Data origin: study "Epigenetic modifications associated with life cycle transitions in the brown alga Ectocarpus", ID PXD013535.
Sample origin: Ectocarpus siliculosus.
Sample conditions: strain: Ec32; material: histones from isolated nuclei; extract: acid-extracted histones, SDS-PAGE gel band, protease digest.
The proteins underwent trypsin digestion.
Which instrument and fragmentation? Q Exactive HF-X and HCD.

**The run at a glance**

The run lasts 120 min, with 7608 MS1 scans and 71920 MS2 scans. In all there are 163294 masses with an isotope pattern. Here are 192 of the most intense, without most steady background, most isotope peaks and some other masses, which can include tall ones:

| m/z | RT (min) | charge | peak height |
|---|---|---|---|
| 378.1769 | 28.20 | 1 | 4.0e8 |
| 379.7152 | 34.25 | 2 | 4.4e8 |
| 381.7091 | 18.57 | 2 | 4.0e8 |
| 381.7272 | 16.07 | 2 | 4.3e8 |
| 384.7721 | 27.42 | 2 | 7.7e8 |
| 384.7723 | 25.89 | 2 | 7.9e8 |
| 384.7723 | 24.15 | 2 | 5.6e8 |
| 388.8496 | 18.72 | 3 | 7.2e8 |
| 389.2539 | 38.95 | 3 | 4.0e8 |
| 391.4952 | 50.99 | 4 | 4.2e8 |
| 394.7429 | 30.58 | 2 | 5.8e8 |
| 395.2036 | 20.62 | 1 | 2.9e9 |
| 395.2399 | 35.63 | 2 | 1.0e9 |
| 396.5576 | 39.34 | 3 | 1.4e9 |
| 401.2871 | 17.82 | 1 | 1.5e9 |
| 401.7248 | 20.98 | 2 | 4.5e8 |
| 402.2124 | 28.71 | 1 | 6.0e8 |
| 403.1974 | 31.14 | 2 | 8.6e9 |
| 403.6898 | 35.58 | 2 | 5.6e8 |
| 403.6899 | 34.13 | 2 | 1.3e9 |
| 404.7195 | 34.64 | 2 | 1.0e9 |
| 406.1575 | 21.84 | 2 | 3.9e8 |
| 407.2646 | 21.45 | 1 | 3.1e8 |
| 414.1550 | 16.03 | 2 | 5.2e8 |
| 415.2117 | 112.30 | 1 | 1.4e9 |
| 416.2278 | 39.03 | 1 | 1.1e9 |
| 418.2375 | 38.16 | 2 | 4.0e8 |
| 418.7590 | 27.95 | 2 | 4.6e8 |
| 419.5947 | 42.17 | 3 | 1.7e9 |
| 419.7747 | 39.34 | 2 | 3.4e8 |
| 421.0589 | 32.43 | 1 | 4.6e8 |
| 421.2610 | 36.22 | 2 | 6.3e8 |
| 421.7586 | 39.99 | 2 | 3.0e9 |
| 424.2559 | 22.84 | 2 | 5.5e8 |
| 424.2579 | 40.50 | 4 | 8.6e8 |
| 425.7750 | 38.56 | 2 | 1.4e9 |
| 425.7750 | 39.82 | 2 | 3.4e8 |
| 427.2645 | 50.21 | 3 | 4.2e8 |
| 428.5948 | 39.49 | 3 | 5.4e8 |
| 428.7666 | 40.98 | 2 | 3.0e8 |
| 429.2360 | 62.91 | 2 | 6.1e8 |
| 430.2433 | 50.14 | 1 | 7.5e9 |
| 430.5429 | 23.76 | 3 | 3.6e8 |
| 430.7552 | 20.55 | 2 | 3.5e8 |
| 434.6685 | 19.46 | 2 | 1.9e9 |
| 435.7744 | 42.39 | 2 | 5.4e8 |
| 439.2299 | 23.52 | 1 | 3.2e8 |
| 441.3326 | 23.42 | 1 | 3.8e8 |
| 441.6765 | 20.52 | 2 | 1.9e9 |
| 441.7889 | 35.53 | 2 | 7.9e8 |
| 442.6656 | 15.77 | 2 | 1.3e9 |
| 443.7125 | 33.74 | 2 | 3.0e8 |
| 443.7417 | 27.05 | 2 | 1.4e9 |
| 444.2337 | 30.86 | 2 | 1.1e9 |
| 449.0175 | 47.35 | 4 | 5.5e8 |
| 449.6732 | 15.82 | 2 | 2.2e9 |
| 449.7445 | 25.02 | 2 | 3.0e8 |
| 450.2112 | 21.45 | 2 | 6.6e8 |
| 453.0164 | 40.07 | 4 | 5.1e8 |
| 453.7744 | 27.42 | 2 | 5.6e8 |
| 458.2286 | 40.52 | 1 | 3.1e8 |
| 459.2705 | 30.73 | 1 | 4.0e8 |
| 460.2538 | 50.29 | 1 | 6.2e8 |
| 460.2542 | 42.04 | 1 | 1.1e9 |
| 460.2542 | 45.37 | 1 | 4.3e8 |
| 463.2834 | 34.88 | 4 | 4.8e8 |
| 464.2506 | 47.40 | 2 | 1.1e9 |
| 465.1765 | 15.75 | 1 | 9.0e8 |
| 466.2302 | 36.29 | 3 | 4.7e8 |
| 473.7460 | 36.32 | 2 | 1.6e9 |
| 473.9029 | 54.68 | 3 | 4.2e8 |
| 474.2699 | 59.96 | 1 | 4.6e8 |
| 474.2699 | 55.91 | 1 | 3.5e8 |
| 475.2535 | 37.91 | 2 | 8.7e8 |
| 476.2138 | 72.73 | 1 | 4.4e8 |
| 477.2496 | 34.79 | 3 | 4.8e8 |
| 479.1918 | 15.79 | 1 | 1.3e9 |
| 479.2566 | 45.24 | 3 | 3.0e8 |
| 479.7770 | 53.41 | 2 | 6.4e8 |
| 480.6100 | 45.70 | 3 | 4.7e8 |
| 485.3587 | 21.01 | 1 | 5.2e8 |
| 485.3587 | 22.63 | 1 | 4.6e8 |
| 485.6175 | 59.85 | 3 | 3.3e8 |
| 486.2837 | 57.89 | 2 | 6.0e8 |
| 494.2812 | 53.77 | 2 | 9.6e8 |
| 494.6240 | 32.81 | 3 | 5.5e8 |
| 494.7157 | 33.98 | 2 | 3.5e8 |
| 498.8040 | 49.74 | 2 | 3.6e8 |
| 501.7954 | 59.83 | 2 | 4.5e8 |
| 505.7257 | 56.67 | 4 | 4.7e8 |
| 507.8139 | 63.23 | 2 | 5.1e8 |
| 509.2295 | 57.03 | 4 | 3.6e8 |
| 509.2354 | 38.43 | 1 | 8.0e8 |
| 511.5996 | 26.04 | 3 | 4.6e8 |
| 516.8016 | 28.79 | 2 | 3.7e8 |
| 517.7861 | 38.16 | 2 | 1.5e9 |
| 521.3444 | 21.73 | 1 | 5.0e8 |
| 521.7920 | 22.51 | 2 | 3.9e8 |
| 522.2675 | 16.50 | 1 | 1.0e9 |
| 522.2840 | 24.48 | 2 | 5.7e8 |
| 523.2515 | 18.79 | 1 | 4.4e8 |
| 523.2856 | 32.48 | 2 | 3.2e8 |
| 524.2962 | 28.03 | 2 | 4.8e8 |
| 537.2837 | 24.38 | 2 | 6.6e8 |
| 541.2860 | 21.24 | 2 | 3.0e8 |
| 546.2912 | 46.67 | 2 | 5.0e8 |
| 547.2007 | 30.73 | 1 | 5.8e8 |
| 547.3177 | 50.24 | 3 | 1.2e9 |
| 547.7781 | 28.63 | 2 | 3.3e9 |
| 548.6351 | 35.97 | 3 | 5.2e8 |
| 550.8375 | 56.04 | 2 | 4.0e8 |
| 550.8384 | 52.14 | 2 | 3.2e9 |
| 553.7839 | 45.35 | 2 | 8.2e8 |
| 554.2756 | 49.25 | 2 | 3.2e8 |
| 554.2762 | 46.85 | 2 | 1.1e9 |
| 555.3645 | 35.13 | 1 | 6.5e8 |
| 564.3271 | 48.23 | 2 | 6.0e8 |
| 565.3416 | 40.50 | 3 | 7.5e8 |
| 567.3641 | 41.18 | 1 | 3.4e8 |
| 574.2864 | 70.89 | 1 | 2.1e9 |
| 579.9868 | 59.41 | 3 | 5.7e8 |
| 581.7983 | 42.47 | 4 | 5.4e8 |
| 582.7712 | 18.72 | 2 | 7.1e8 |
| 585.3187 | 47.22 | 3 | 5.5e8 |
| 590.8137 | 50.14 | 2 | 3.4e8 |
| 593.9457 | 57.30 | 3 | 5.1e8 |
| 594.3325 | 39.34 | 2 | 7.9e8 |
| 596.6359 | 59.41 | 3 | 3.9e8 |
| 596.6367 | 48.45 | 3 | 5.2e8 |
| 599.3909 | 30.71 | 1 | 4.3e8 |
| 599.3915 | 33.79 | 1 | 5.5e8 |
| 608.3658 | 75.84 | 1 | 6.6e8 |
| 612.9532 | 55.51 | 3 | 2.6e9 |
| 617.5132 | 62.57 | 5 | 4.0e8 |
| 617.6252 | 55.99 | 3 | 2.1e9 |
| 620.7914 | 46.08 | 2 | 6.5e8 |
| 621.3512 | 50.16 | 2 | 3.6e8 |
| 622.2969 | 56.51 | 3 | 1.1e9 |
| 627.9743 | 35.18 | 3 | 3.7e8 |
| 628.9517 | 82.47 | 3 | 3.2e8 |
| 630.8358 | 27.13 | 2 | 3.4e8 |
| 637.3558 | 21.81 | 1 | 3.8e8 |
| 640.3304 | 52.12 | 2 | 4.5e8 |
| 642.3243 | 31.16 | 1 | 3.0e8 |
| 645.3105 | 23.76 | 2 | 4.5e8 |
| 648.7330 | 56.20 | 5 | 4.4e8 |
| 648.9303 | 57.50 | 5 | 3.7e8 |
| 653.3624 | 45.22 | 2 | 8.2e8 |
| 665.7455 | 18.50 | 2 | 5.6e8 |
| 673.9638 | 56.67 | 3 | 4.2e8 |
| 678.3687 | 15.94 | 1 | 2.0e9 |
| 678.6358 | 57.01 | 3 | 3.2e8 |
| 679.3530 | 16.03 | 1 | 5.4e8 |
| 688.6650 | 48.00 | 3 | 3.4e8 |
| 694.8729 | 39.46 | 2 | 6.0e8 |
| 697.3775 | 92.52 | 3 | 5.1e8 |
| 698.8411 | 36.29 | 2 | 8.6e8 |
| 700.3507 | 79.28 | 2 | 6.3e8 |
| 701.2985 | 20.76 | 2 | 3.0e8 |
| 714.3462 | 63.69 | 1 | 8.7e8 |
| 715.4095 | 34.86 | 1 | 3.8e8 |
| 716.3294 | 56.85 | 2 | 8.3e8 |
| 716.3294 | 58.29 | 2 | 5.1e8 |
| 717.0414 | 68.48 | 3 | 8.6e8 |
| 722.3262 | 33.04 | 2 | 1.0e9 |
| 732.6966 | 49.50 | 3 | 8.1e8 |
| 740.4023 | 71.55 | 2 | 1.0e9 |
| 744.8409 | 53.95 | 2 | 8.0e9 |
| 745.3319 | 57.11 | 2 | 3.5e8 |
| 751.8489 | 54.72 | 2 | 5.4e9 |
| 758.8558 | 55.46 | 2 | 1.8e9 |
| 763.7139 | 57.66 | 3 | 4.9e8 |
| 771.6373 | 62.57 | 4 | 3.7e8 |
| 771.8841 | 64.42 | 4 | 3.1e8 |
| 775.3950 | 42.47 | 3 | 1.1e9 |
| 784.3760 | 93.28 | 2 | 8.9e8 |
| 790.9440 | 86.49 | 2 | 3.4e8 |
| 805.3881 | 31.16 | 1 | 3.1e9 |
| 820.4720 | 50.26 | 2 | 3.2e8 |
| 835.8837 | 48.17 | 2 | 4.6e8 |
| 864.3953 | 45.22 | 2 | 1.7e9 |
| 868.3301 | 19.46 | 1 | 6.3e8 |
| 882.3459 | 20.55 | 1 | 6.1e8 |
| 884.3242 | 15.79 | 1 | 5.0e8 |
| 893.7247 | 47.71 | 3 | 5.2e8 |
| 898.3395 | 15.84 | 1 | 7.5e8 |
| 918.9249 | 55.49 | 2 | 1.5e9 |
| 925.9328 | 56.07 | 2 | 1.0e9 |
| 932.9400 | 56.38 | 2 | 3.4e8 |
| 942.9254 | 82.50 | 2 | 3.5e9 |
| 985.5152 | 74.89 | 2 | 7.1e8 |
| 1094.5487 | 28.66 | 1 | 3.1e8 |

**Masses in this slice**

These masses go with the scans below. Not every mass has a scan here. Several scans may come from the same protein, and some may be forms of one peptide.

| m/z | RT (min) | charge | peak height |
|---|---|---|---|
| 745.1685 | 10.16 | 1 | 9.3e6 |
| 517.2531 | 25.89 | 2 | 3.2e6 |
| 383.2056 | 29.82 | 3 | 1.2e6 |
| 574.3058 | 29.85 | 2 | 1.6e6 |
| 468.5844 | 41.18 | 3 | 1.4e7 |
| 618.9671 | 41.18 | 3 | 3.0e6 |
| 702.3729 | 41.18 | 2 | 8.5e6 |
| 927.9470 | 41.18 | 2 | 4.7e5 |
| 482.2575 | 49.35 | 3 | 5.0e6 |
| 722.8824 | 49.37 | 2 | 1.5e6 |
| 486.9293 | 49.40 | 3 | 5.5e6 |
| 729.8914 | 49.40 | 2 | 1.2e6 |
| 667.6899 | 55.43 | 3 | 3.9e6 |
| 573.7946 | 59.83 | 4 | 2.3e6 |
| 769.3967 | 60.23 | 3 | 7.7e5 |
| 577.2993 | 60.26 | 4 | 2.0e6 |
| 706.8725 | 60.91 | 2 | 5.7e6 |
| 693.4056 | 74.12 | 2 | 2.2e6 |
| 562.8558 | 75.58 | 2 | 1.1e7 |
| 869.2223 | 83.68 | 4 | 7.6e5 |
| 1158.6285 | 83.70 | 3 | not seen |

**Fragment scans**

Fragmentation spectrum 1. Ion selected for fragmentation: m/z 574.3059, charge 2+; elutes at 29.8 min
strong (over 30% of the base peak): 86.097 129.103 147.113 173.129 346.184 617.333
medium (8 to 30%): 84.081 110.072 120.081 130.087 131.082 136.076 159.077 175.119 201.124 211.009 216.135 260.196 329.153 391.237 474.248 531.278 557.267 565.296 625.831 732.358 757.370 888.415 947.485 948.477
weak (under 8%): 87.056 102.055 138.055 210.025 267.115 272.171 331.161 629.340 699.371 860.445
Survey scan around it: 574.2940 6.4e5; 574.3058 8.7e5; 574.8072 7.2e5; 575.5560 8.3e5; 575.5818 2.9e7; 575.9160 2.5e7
Best candidate: SLSKDPEMLK (very strong, 99%)
Source protein: NAD(P)-binding domain-containing protein (Esi_0120_0054, D7FIH3)
What each peak is:
- 147.113: y1
- 260.196: y2
- 391.237: y3
- 617.333: y5
- 732.358: y6
- 860.445: y7
- 947.485: y8
- 474.248: y8++
- 201.124: b2
- 531.278: b5
- 757.370: b7
- 888.415: b8
- 129.103: y1-H2O
- 130.087: y1-NH3
- 173.129: a2
- 565.296: prec-H2O++
- 216.135: internal SK
- 331.161: internal SKD
- 84.081: imm K-NH3
- 86.097: imm L/I
- 102.055: imm E

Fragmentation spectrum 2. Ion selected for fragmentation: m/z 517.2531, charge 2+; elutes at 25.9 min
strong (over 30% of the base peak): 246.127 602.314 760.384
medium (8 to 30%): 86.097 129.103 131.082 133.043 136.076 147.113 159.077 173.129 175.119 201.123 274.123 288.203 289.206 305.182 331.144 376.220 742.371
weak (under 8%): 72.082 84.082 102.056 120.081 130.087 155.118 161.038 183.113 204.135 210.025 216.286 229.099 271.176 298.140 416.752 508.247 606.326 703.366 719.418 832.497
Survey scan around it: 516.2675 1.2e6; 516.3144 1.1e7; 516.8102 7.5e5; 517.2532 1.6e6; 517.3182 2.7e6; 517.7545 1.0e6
Best candidate: C(+57.02)LGTPEATGK (very strong, 99%)
Source protein: NAD(P)-binding domain-containing protein (Esi_0120_0054, D7FIH3)
What each peak is:
- 147.113: y1
- 204.135: y2
- 305.182: y3
- 376.220: y4
- 602.314: y6
- 703.366: y7
- 760.384: y8
- 274.123: b2
- 331.144: b3
- 129.103: y1-H2O
- 130.087: y1-NH3
- 742.371: y8-H2O
- 133.043: a1
- 246.127: a2
- 508.247: prec-H2O++
- 131.082: internal GT-CO
- 159.077: internal GT
- 298.140: internal PEA
- 84.082: imm K-NH3
- 86.097: imm L/I
- 102.056: imm E

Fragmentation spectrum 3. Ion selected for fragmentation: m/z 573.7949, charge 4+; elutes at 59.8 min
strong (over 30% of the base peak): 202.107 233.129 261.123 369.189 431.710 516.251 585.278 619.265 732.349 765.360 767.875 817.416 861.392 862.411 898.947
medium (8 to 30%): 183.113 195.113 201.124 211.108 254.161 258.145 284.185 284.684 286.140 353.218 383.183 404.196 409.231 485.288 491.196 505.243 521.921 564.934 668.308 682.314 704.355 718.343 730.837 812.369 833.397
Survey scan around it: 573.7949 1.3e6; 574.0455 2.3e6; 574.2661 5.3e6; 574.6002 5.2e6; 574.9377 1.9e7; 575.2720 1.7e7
Best candidate: EVGIPYVVVRPC(+57.02)GLNDDHPR (strong, 90%)
Source protein: NAD(P)-binding domain-containing protein (Esi_0120_0054, D7FIH3)
What each peak is:
- 409.231: y3
- 718.343: y12++
- 767.875: y13++
- 817.416: y14++
- 898.947: y15++
- 286.140: b3
- 254.161: y2-H2O
- 211.108: b2-H2O
- 201.124: a2
- 258.145: a3

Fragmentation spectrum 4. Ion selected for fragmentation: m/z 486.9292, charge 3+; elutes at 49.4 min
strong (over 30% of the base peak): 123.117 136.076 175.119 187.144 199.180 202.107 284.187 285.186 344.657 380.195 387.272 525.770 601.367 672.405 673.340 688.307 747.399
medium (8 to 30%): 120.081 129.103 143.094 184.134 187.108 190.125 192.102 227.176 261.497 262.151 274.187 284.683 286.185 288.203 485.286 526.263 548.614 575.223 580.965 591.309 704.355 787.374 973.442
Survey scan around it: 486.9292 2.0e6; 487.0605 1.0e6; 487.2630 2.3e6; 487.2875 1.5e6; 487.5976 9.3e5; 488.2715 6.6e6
Best candidate: IC(+57.02)R(+14.02)EDVADVLVR (very strong, 99%)
Source protein: NAD(P)-binding domain-containing protein (Esi_0120_0054, D7FIH3)
What each peak is:
- 175.119: y1
- 274.187: y2
- 387.272: y3
- 601.367: y5
- 672.405: y6
- 688.307: b5
- 344.657: b5++
- 787.374: b6
- 973.442: b8
- 575.223: internal C(+57.02)R(+14.02)ED

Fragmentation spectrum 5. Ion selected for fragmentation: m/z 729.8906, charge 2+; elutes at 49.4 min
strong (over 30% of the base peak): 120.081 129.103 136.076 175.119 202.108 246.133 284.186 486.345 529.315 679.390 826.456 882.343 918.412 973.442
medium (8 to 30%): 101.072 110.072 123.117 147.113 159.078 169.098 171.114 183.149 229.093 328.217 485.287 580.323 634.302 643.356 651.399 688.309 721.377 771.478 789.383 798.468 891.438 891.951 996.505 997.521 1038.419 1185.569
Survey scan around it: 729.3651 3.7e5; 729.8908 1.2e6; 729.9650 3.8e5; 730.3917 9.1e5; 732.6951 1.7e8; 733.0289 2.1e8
Same neutral mass as scan 4, in a different charge state and at about the same time. Recurring here: scan 4's b5, b8 and y1.
Best candidate: IC(+57.02)R(+14.02)EDVADVLVR (strong, 90%)
Source protein: NAD(P)-binding domain-containing protein (Esi_0120_0054, D7FIH3)
What each peak is:
- 175.119: y1
- 486.345: y4
- 771.478: y7
- 688.309: b5
- 973.442: b8
- 721.377: prec-NH3++

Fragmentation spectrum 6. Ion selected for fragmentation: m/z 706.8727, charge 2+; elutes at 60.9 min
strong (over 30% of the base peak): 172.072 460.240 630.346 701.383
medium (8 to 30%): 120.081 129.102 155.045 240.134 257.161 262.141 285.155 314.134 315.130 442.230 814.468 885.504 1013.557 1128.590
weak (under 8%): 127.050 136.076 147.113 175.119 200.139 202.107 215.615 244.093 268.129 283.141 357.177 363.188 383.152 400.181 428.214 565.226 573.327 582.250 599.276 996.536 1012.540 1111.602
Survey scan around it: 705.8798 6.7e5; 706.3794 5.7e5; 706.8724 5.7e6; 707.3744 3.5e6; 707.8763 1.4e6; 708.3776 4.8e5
Best candidate: GNIDQALAGLPTDK (very strong, 99%)
Source protein: NAD(P)-binding domain-containing protein (Esi_0120_0054, D7FIH3)
What each peak is:
- 147.113: y1
- 262.141: y2
- 363.188: y3
- 460.240: y4
- 573.327: y5
- 630.346: y6
- 701.383: y7
- 814.468: y8
- 885.504: y9
- 1013.557: y10
- 1128.590: y11
- 172.072: b2
- 285.155: b3
- 400.181: b4
- 599.276: b6
- 129.102: y1-H2O
- 442.230: y4-H2O
- 996.536: y10-NH3
- 155.045: b2-NH3
- 268.129: b3-NH3
- 383.152: b4-NH3
- 582.250: b6-NH3
- 257.161: a3
- 244.093: internal DQ
- 314.134: internal PTD
- 315.130: internal DQA
- 357.177: internal IDQ
- 428.214: internal IDQA

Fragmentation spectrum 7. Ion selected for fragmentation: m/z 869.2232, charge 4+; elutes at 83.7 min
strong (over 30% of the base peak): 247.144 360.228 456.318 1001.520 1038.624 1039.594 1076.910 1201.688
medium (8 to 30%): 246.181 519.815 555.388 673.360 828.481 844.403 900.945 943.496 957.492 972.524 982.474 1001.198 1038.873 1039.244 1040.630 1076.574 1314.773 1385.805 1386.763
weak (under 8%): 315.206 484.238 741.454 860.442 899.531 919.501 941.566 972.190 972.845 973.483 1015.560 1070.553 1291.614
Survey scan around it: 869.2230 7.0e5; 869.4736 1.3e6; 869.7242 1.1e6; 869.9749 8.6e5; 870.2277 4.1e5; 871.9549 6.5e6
Best candidate: FVLLSSAAVTRPNWSSEDKALYPLSADVPIVK (strong, 90%)
Source protein: NAD(P)-binding domain-containing protein (Esi_0120_0054, D7FIH3)
What each peak is:
- 246.181: y2
- 456.318: y4
- 555.388: y5
- 741.454: y7
- 828.481: y8
- 941.566: y9
- 1038.624: y10
- 519.815: y10++
- 1201.688: y11
- 1314.773: y12
- 1385.805: y13
- 919.501: y25+++
- 972.190: y27+++
- 1001.198: y28+++
- 1038.873: y29+++
- 1076.574: y30+++
- 247.144: b2
- 360.228: b3
- 1076.910: b30+++
- 484.238: internal PLSAD
- 972.524: y27+++ M+1

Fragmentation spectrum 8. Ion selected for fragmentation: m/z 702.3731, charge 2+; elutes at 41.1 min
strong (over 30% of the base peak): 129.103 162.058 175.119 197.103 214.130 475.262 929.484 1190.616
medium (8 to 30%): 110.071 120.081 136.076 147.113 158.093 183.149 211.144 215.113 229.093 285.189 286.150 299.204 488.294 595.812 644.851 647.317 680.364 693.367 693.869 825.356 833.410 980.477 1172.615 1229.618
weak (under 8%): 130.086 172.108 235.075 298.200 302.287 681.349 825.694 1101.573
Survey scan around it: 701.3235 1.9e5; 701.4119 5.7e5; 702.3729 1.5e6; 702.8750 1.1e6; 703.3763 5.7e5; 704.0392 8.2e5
Best candidate: GRPIFSVGDTAAGR (very strong, 99%)
Source protein: NAD(P)-binding domain-containing protein (Esi_0120_0054, D7FIH3)
What each peak is:
- 175.119: y1
- 475.262: y5
- 647.317: y7
- 833.410: y9
- 980.477: y10
- 1190.616: y12
- 595.812: y12++
- 214.130: b2
- 929.484: b9
- 1101.573: b11
- 1172.615: b12
- 1229.618: b13
- 158.093: y1-NH3
- 215.113: y2-NH3
- 286.150: y3-NH3
- 197.103: b2-NH3
- 693.367: prec-H2O++
- 183.149: internal PI-CO
- 211.144: internal PI
- 120.081: imm F
- 693.869: prec-H2O++ M+1

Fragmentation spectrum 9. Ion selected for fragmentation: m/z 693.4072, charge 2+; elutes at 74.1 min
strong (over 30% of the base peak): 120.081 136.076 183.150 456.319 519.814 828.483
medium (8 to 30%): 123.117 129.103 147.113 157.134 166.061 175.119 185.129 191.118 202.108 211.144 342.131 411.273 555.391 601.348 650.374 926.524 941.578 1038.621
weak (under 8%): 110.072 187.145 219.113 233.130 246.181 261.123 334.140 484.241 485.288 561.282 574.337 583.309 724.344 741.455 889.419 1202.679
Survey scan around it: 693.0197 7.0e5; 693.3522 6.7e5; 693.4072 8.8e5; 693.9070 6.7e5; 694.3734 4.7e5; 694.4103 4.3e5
Against scan 7, this peptide measures about 2088.06 Da lighter. Recurring here: that scan's y2, y4, y5, y7, y8, y10 and y10++.
Best candidate: ALYPLSADVPIVK (very strong, 99%)
Source protein: NAD(P)-binding domain-containing protein (Esi_0120_0054, D7FIH3)
What each peak is:
- 147.113: y1
- 246.181: y2
- 456.319: y4
- 555.391: y5
- 741.455: y7
- 828.483: y8
- 1038.621: y10
- 519.814: y10++
- 601.348: y11++
- 185.129: b2
- 129.103: y1-H2O
- 157.134: a2
- 183.150: internal PL-CO
- 211.144: internal PL
- 233.130: internal YP-CO
- 261.123: internal YP
- 484.241: internal PLSAD
- 583.309: internal PLSADV
- 136.076: imm Y

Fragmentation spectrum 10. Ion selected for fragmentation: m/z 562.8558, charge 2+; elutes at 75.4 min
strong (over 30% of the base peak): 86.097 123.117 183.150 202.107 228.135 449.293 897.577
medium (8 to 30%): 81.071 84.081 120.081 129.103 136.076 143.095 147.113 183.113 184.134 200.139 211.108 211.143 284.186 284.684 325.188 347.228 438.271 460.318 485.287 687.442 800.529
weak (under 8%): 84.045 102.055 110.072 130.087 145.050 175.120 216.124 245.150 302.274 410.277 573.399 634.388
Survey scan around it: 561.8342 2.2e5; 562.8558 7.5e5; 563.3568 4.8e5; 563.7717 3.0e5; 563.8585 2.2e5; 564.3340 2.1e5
Best candidate: LNPLNILTVK (very strong, 99%)
Source protein: NAD(P)-binding domain-containing protein (Esi_0120_0054, D7FIH3)
What each peak is:
- 147.113: y1
- 347.228: y3
- 460.318: y4
- 573.399: y5
- 687.442: y6
- 800.529: y7
- 897.577: y8
- 449.293: y8++
- 228.135: b2
- 325.188: b3
- 438.271: b4
- 129.103: y1-H2O
- 130.087: y1-NH3
- 211.108: b2-NH3
- 200.139: a2
- 410.277: a4
- 183.150: internal PL-CO
- 211.143: internal PL
- 84.081: imm K-NH3
- 86.097: imm L/I

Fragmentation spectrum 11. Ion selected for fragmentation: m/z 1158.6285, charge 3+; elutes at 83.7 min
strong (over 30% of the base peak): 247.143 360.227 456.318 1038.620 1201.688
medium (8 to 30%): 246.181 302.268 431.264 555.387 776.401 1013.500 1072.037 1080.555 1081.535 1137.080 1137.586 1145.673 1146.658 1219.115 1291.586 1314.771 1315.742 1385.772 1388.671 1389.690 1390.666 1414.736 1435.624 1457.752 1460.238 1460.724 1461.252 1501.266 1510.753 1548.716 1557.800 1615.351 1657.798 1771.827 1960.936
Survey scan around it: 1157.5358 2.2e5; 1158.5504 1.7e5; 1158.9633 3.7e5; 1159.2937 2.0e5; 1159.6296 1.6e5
Same neutral mass as scan 7, at another charge and at about the same time. Shared peaks include scan 7's b2, b3, y2, y4, y5, y10, y11 and y12.
Best candidate: FVLLSSAAVTRPNWSSEDKALYPLSADVPIVK (strong, 90%)
Source protein: NAD(P)-binding domain-containing protein (Esi_0120_0054, D7FIH3)
What each peak is:
- 246.181: y2
- 456.318: y4
- 555.387: y5
- 1038.620: y10
- 1201.688: y11
- 1314.771: y12
- 1457.752: y27++
- 1501.266: y28++
- 1557.800: y29++
- 247.143: b2
- 360.227: b3
- 1145.673: b11
- 1080.555: b20++
- 1137.080: b21++
- 1460.238: b27++
- 1072.037: b20-NH3++
- 1137.586: b21++ M+1

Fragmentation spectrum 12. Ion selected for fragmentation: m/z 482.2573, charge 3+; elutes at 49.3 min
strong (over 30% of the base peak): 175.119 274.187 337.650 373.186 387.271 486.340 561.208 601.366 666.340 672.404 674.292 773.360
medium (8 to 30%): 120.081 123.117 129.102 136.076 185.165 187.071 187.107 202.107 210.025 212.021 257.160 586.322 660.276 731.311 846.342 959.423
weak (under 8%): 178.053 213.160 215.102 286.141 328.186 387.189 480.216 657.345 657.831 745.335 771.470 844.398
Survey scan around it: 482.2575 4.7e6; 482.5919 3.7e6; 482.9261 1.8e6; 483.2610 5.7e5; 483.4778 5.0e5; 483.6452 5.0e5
Against scan 4, the neutral mass is about 14.02 Da lighter. The peaks in common include that scan's y1, y2, y3, y5 and y6. Shifted by that mass, divided by the ion's charge: scan 4's b5 to 674.292, b5++ to 337.650, b6 to 773.360, b8 to 959.423.
Best candidate: IC(+57.02)REDVADVLVR (very strong, 99%)
Source protein: NAD(P)-binding domain-containing protein (Esi_0120_0054, D7FIH3)
What each peak is:
- 175.119: y1
- 274.187: y2
- 387.271: y3
- 486.340: y4
- 601.366: y5
- 672.404: y6
- 771.470: y7
- 586.322: y10++
- 666.340: y11++
- 674.292: b5
- 337.650: b5++
- 773.360: b6
- 844.398: b7
- 959.423: b8
- 480.216: b8++
- 257.160: y2-NH3
- 657.831: y11-NH3++
- 185.165: internal VL-CO
- 187.071: internal AD
- 187.107: internal DV-CO
- 213.160: internal VL
- 215.102: internal DV
- 286.141: internal DVA
- 328.186: internal DVL
- 561.208: internal C(+57.02)RED

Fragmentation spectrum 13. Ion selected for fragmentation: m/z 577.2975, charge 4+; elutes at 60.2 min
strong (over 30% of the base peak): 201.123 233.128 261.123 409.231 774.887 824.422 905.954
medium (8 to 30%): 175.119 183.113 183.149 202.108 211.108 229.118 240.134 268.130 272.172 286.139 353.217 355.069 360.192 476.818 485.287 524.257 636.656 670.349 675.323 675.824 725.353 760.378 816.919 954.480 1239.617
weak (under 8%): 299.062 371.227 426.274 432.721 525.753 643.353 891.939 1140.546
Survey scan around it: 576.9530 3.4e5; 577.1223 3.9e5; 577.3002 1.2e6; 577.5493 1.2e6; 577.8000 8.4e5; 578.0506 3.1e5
Compared with scan 3, the neutral mass is about 14.01 Da heavier. The peaks in common include scan 3's b3 and y3. Moved by the same mass, divided by the ion's charge: scan 3's y12++ to 725.353, y13++ to 774.887, y14++ to 824.422, y15++ to 905.954.
Best candidate: EVGIPYVVVR(+14.02)PC(+57.02)GLNDDHPR (very strong, 99%)
Source protein: NAD(P)-binding domain-containing protein (Esi_0120_0054, D7FIH3)
What each peak is:
- 175.119: y1
- 272.172: y2
- 409.231: y3
- 524.257: y4
- 675.824: y11++
- 725.353: y12++
- 774.887: y13++
- 824.422: y14++
- 905.954: y15++
- 954.480: y16++
- 636.656: y16+++
- 229.118: b2
- 286.139: b3
- 211.108: b2-H2O
- 268.130: b3-H2O
- 201.123: a2
- 233.128: internal PY-CO
- 261.123: internal PY
- 360.192: internal PYV

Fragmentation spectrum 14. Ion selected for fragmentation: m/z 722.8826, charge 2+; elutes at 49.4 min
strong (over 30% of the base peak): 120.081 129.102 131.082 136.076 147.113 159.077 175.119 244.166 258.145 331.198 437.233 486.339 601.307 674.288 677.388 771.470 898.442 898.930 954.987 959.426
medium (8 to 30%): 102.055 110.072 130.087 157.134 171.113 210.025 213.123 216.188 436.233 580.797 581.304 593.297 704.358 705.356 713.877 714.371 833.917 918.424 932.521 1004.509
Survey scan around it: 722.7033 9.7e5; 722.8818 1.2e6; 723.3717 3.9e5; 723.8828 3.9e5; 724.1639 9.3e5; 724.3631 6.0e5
The same neutral mass as scan 12, at another charge and at about the same time. Recurring here: that scan's b5, b8, y1, y4 and y7.
Best candidate: IC(+57.02)REDVADVLVR (strong, 90%)
Source protein: NAD(P)-binding domain-containing protein (Esi_0120_0054, D7FIH3)
What each peak is:
- 175.119: y1
- 486.339: y4
- 771.470: y7
- 674.288: b5
- 959.426: b8
- 713.877: prec-H2O++
- 714.371: prec-NH3++
- 102.055: imm E

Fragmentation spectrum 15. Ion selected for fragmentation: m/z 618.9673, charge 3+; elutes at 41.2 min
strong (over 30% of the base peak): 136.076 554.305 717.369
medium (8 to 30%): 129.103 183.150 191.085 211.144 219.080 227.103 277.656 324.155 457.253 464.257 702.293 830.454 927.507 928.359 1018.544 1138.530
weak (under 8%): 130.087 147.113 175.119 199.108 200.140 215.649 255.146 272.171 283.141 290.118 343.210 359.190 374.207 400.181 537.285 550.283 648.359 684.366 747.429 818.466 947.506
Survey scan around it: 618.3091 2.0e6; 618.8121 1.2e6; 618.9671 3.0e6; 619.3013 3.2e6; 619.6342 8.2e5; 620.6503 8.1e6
Best candidate: AKEDEEPEPLYPNAPR (very strong, 99%)
Source protein: NAD(P)-binding domain-containing protein (Esi_0120_0054, D7FIH3)
What each peak is:
- 175.119: y1
- 272.171: y2
- 343.210: y3
- 457.253: y4
- 554.305: y5
- 277.656: y5++
- 717.369: y6
- 359.190: y6++
- 830.454: y7
- 927.507: y8
- 464.257: y8++
- 200.140: b2
- 702.293: b6
- 400.181: b7++
- 1138.530: b10
- 255.146: y2-NH3
- 537.285: y5-NH3
- 183.150: internal PL-CO
- 199.108: internal EP-CO
- 211.144: internal PL
- 227.103: internal EP
- 283.141: internal PNA
- 324.155: internal PEP
- 374.207: internal PLY
- 136.076: imm Y

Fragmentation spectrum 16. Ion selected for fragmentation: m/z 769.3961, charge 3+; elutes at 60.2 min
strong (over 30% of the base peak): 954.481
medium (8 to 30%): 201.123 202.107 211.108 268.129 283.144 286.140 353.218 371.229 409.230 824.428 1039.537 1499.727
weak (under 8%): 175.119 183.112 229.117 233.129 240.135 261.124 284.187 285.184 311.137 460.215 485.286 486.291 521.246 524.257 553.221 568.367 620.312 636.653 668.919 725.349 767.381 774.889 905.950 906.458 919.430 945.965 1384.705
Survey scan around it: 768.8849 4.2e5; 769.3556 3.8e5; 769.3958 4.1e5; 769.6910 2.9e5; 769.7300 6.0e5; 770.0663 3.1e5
The same neutral mass as scan 13, in a different charge state and at about the same time. The peaks in common include that scan's y1, y3, y4, y12++, y13++, y14++, y15++ and y16++.
Best candidate: EVGIPYVVVR(+14.02)PC(+57.02)GLNDDHPR (very strong, 99%)
Source protein: NAD(P)-binding domain-containing protein (Esi_0120_0054, D7FIH3)
What each peak is:
- 175.119: y1
- 409.230: y3
- 524.257: y4
- 725.349: y12++
- 774.889: y13++
- 824.428: y14++
- 905.950: y15++
- 954.481: y16++
- 1039.537: y18++
- 229.117: b2
- 286.140: b3
- 311.137: y5-H2O++
- 945.965: y16-NH3++
- 211.108: b2-H2O
- 268.129: b3-H2O
- 201.123: a2
- 233.129: internal PY-CO
- 261.124: internal PY
- 906.458: y15++ M+1

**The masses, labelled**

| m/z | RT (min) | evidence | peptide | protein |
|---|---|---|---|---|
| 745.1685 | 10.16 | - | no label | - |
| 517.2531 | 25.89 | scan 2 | C(+57.02)LGTPEATGK | NAD(P)-binding domain-containing protein (D7FIH3) |
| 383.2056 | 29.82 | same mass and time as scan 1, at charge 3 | SLSKDPEMLK | NAD(P)-binding domain-containing protein (D7FIH3) |
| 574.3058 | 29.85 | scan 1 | SLSKDPEMLK | NAD(P)-binding domain-containing protein (D7FIH3) |
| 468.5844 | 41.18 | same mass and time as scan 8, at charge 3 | GRPIFSVGDTAAGR | NAD(P)-binding domain-containing protein (D7FIH3) |
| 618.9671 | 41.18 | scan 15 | AKEDEEPEPLYPNAPR | NAD(P)-binding domain-containing protein (D7FIH3) |
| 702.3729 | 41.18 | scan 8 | GRPIFSVGDTAAGR | NAD(P)-binding domain-containing protein (D7FIH3) |
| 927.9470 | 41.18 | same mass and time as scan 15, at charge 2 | AKEDEEPEPLYPNAPR | NAD(P)-binding domain-containing protein (D7FIH3) |
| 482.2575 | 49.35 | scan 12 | IC(+57.02)REDVADVLVR | NAD(P)-binding domain-containing protein (D7FIH3) |
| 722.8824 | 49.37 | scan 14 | IC(+57.02)REDVADVLVR | NAD(P)-binding domain-containing protein (D7FIH3) |
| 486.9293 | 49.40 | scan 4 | IC(+57.02)R(+14.02)EDVADVLVR | NAD(P)-binding domain-containing protein (D7FIH3) |
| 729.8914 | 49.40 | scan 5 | IC(+57.02)R(+14.02)EDVADVLVR | NAD(P)-binding domain-containing protein (D7FIH3) |
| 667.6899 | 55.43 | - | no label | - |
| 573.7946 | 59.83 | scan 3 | EVGIPYVVVRPC(+57.02)GLNDDHPR | NAD(P)-binding domain-containing protein (D7FIH3) |
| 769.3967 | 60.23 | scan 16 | EVGIPYVVVR(+14.02)PC(+57.02)GLNDDHPR | NAD(P)-binding domain-containing protein (D7FIH3) |
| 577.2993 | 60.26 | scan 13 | EVGIPYVVVR(+14.02)PC(+57.02)GLNDDHPR | NAD(P)-binding domain-containing protein (D7FIH3) |
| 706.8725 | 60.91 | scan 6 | GNIDQALAGLPTDK | NAD(P)-binding domain-containing protein (D7FIH3) |
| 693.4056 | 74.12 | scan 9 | ALYPLSADVPIVK | NAD(P)-binding domain-containing protein (D7FIH3) |
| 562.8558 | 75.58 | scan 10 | LNPLNILTVK | NAD(P)-binding domain-containing protein (D7FIH3) |
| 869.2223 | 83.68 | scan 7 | FVLLSSAAVTRPNWSSEDKALYPLSADVPIVK | NAD(P)-binding domain-containing protein (D7FIH3) |
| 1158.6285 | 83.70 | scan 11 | FVLLSSAAVTRPNWSSEDKALYPLSADVPIVK | NAD(P)-binding domain-containing protein (D7FIH3) |

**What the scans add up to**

- Scans 1, 2, 3, 4, 5, 6, 7, 8, 9, 10, 11, 12, 13, 14, 15 and 16: 10 peptides of NAD(P)-binding domain-containing protein (Esi_0120_0054, D7FIH3). These scans cover residues 732-789, 798-853 and 876-899 of its 928 residues.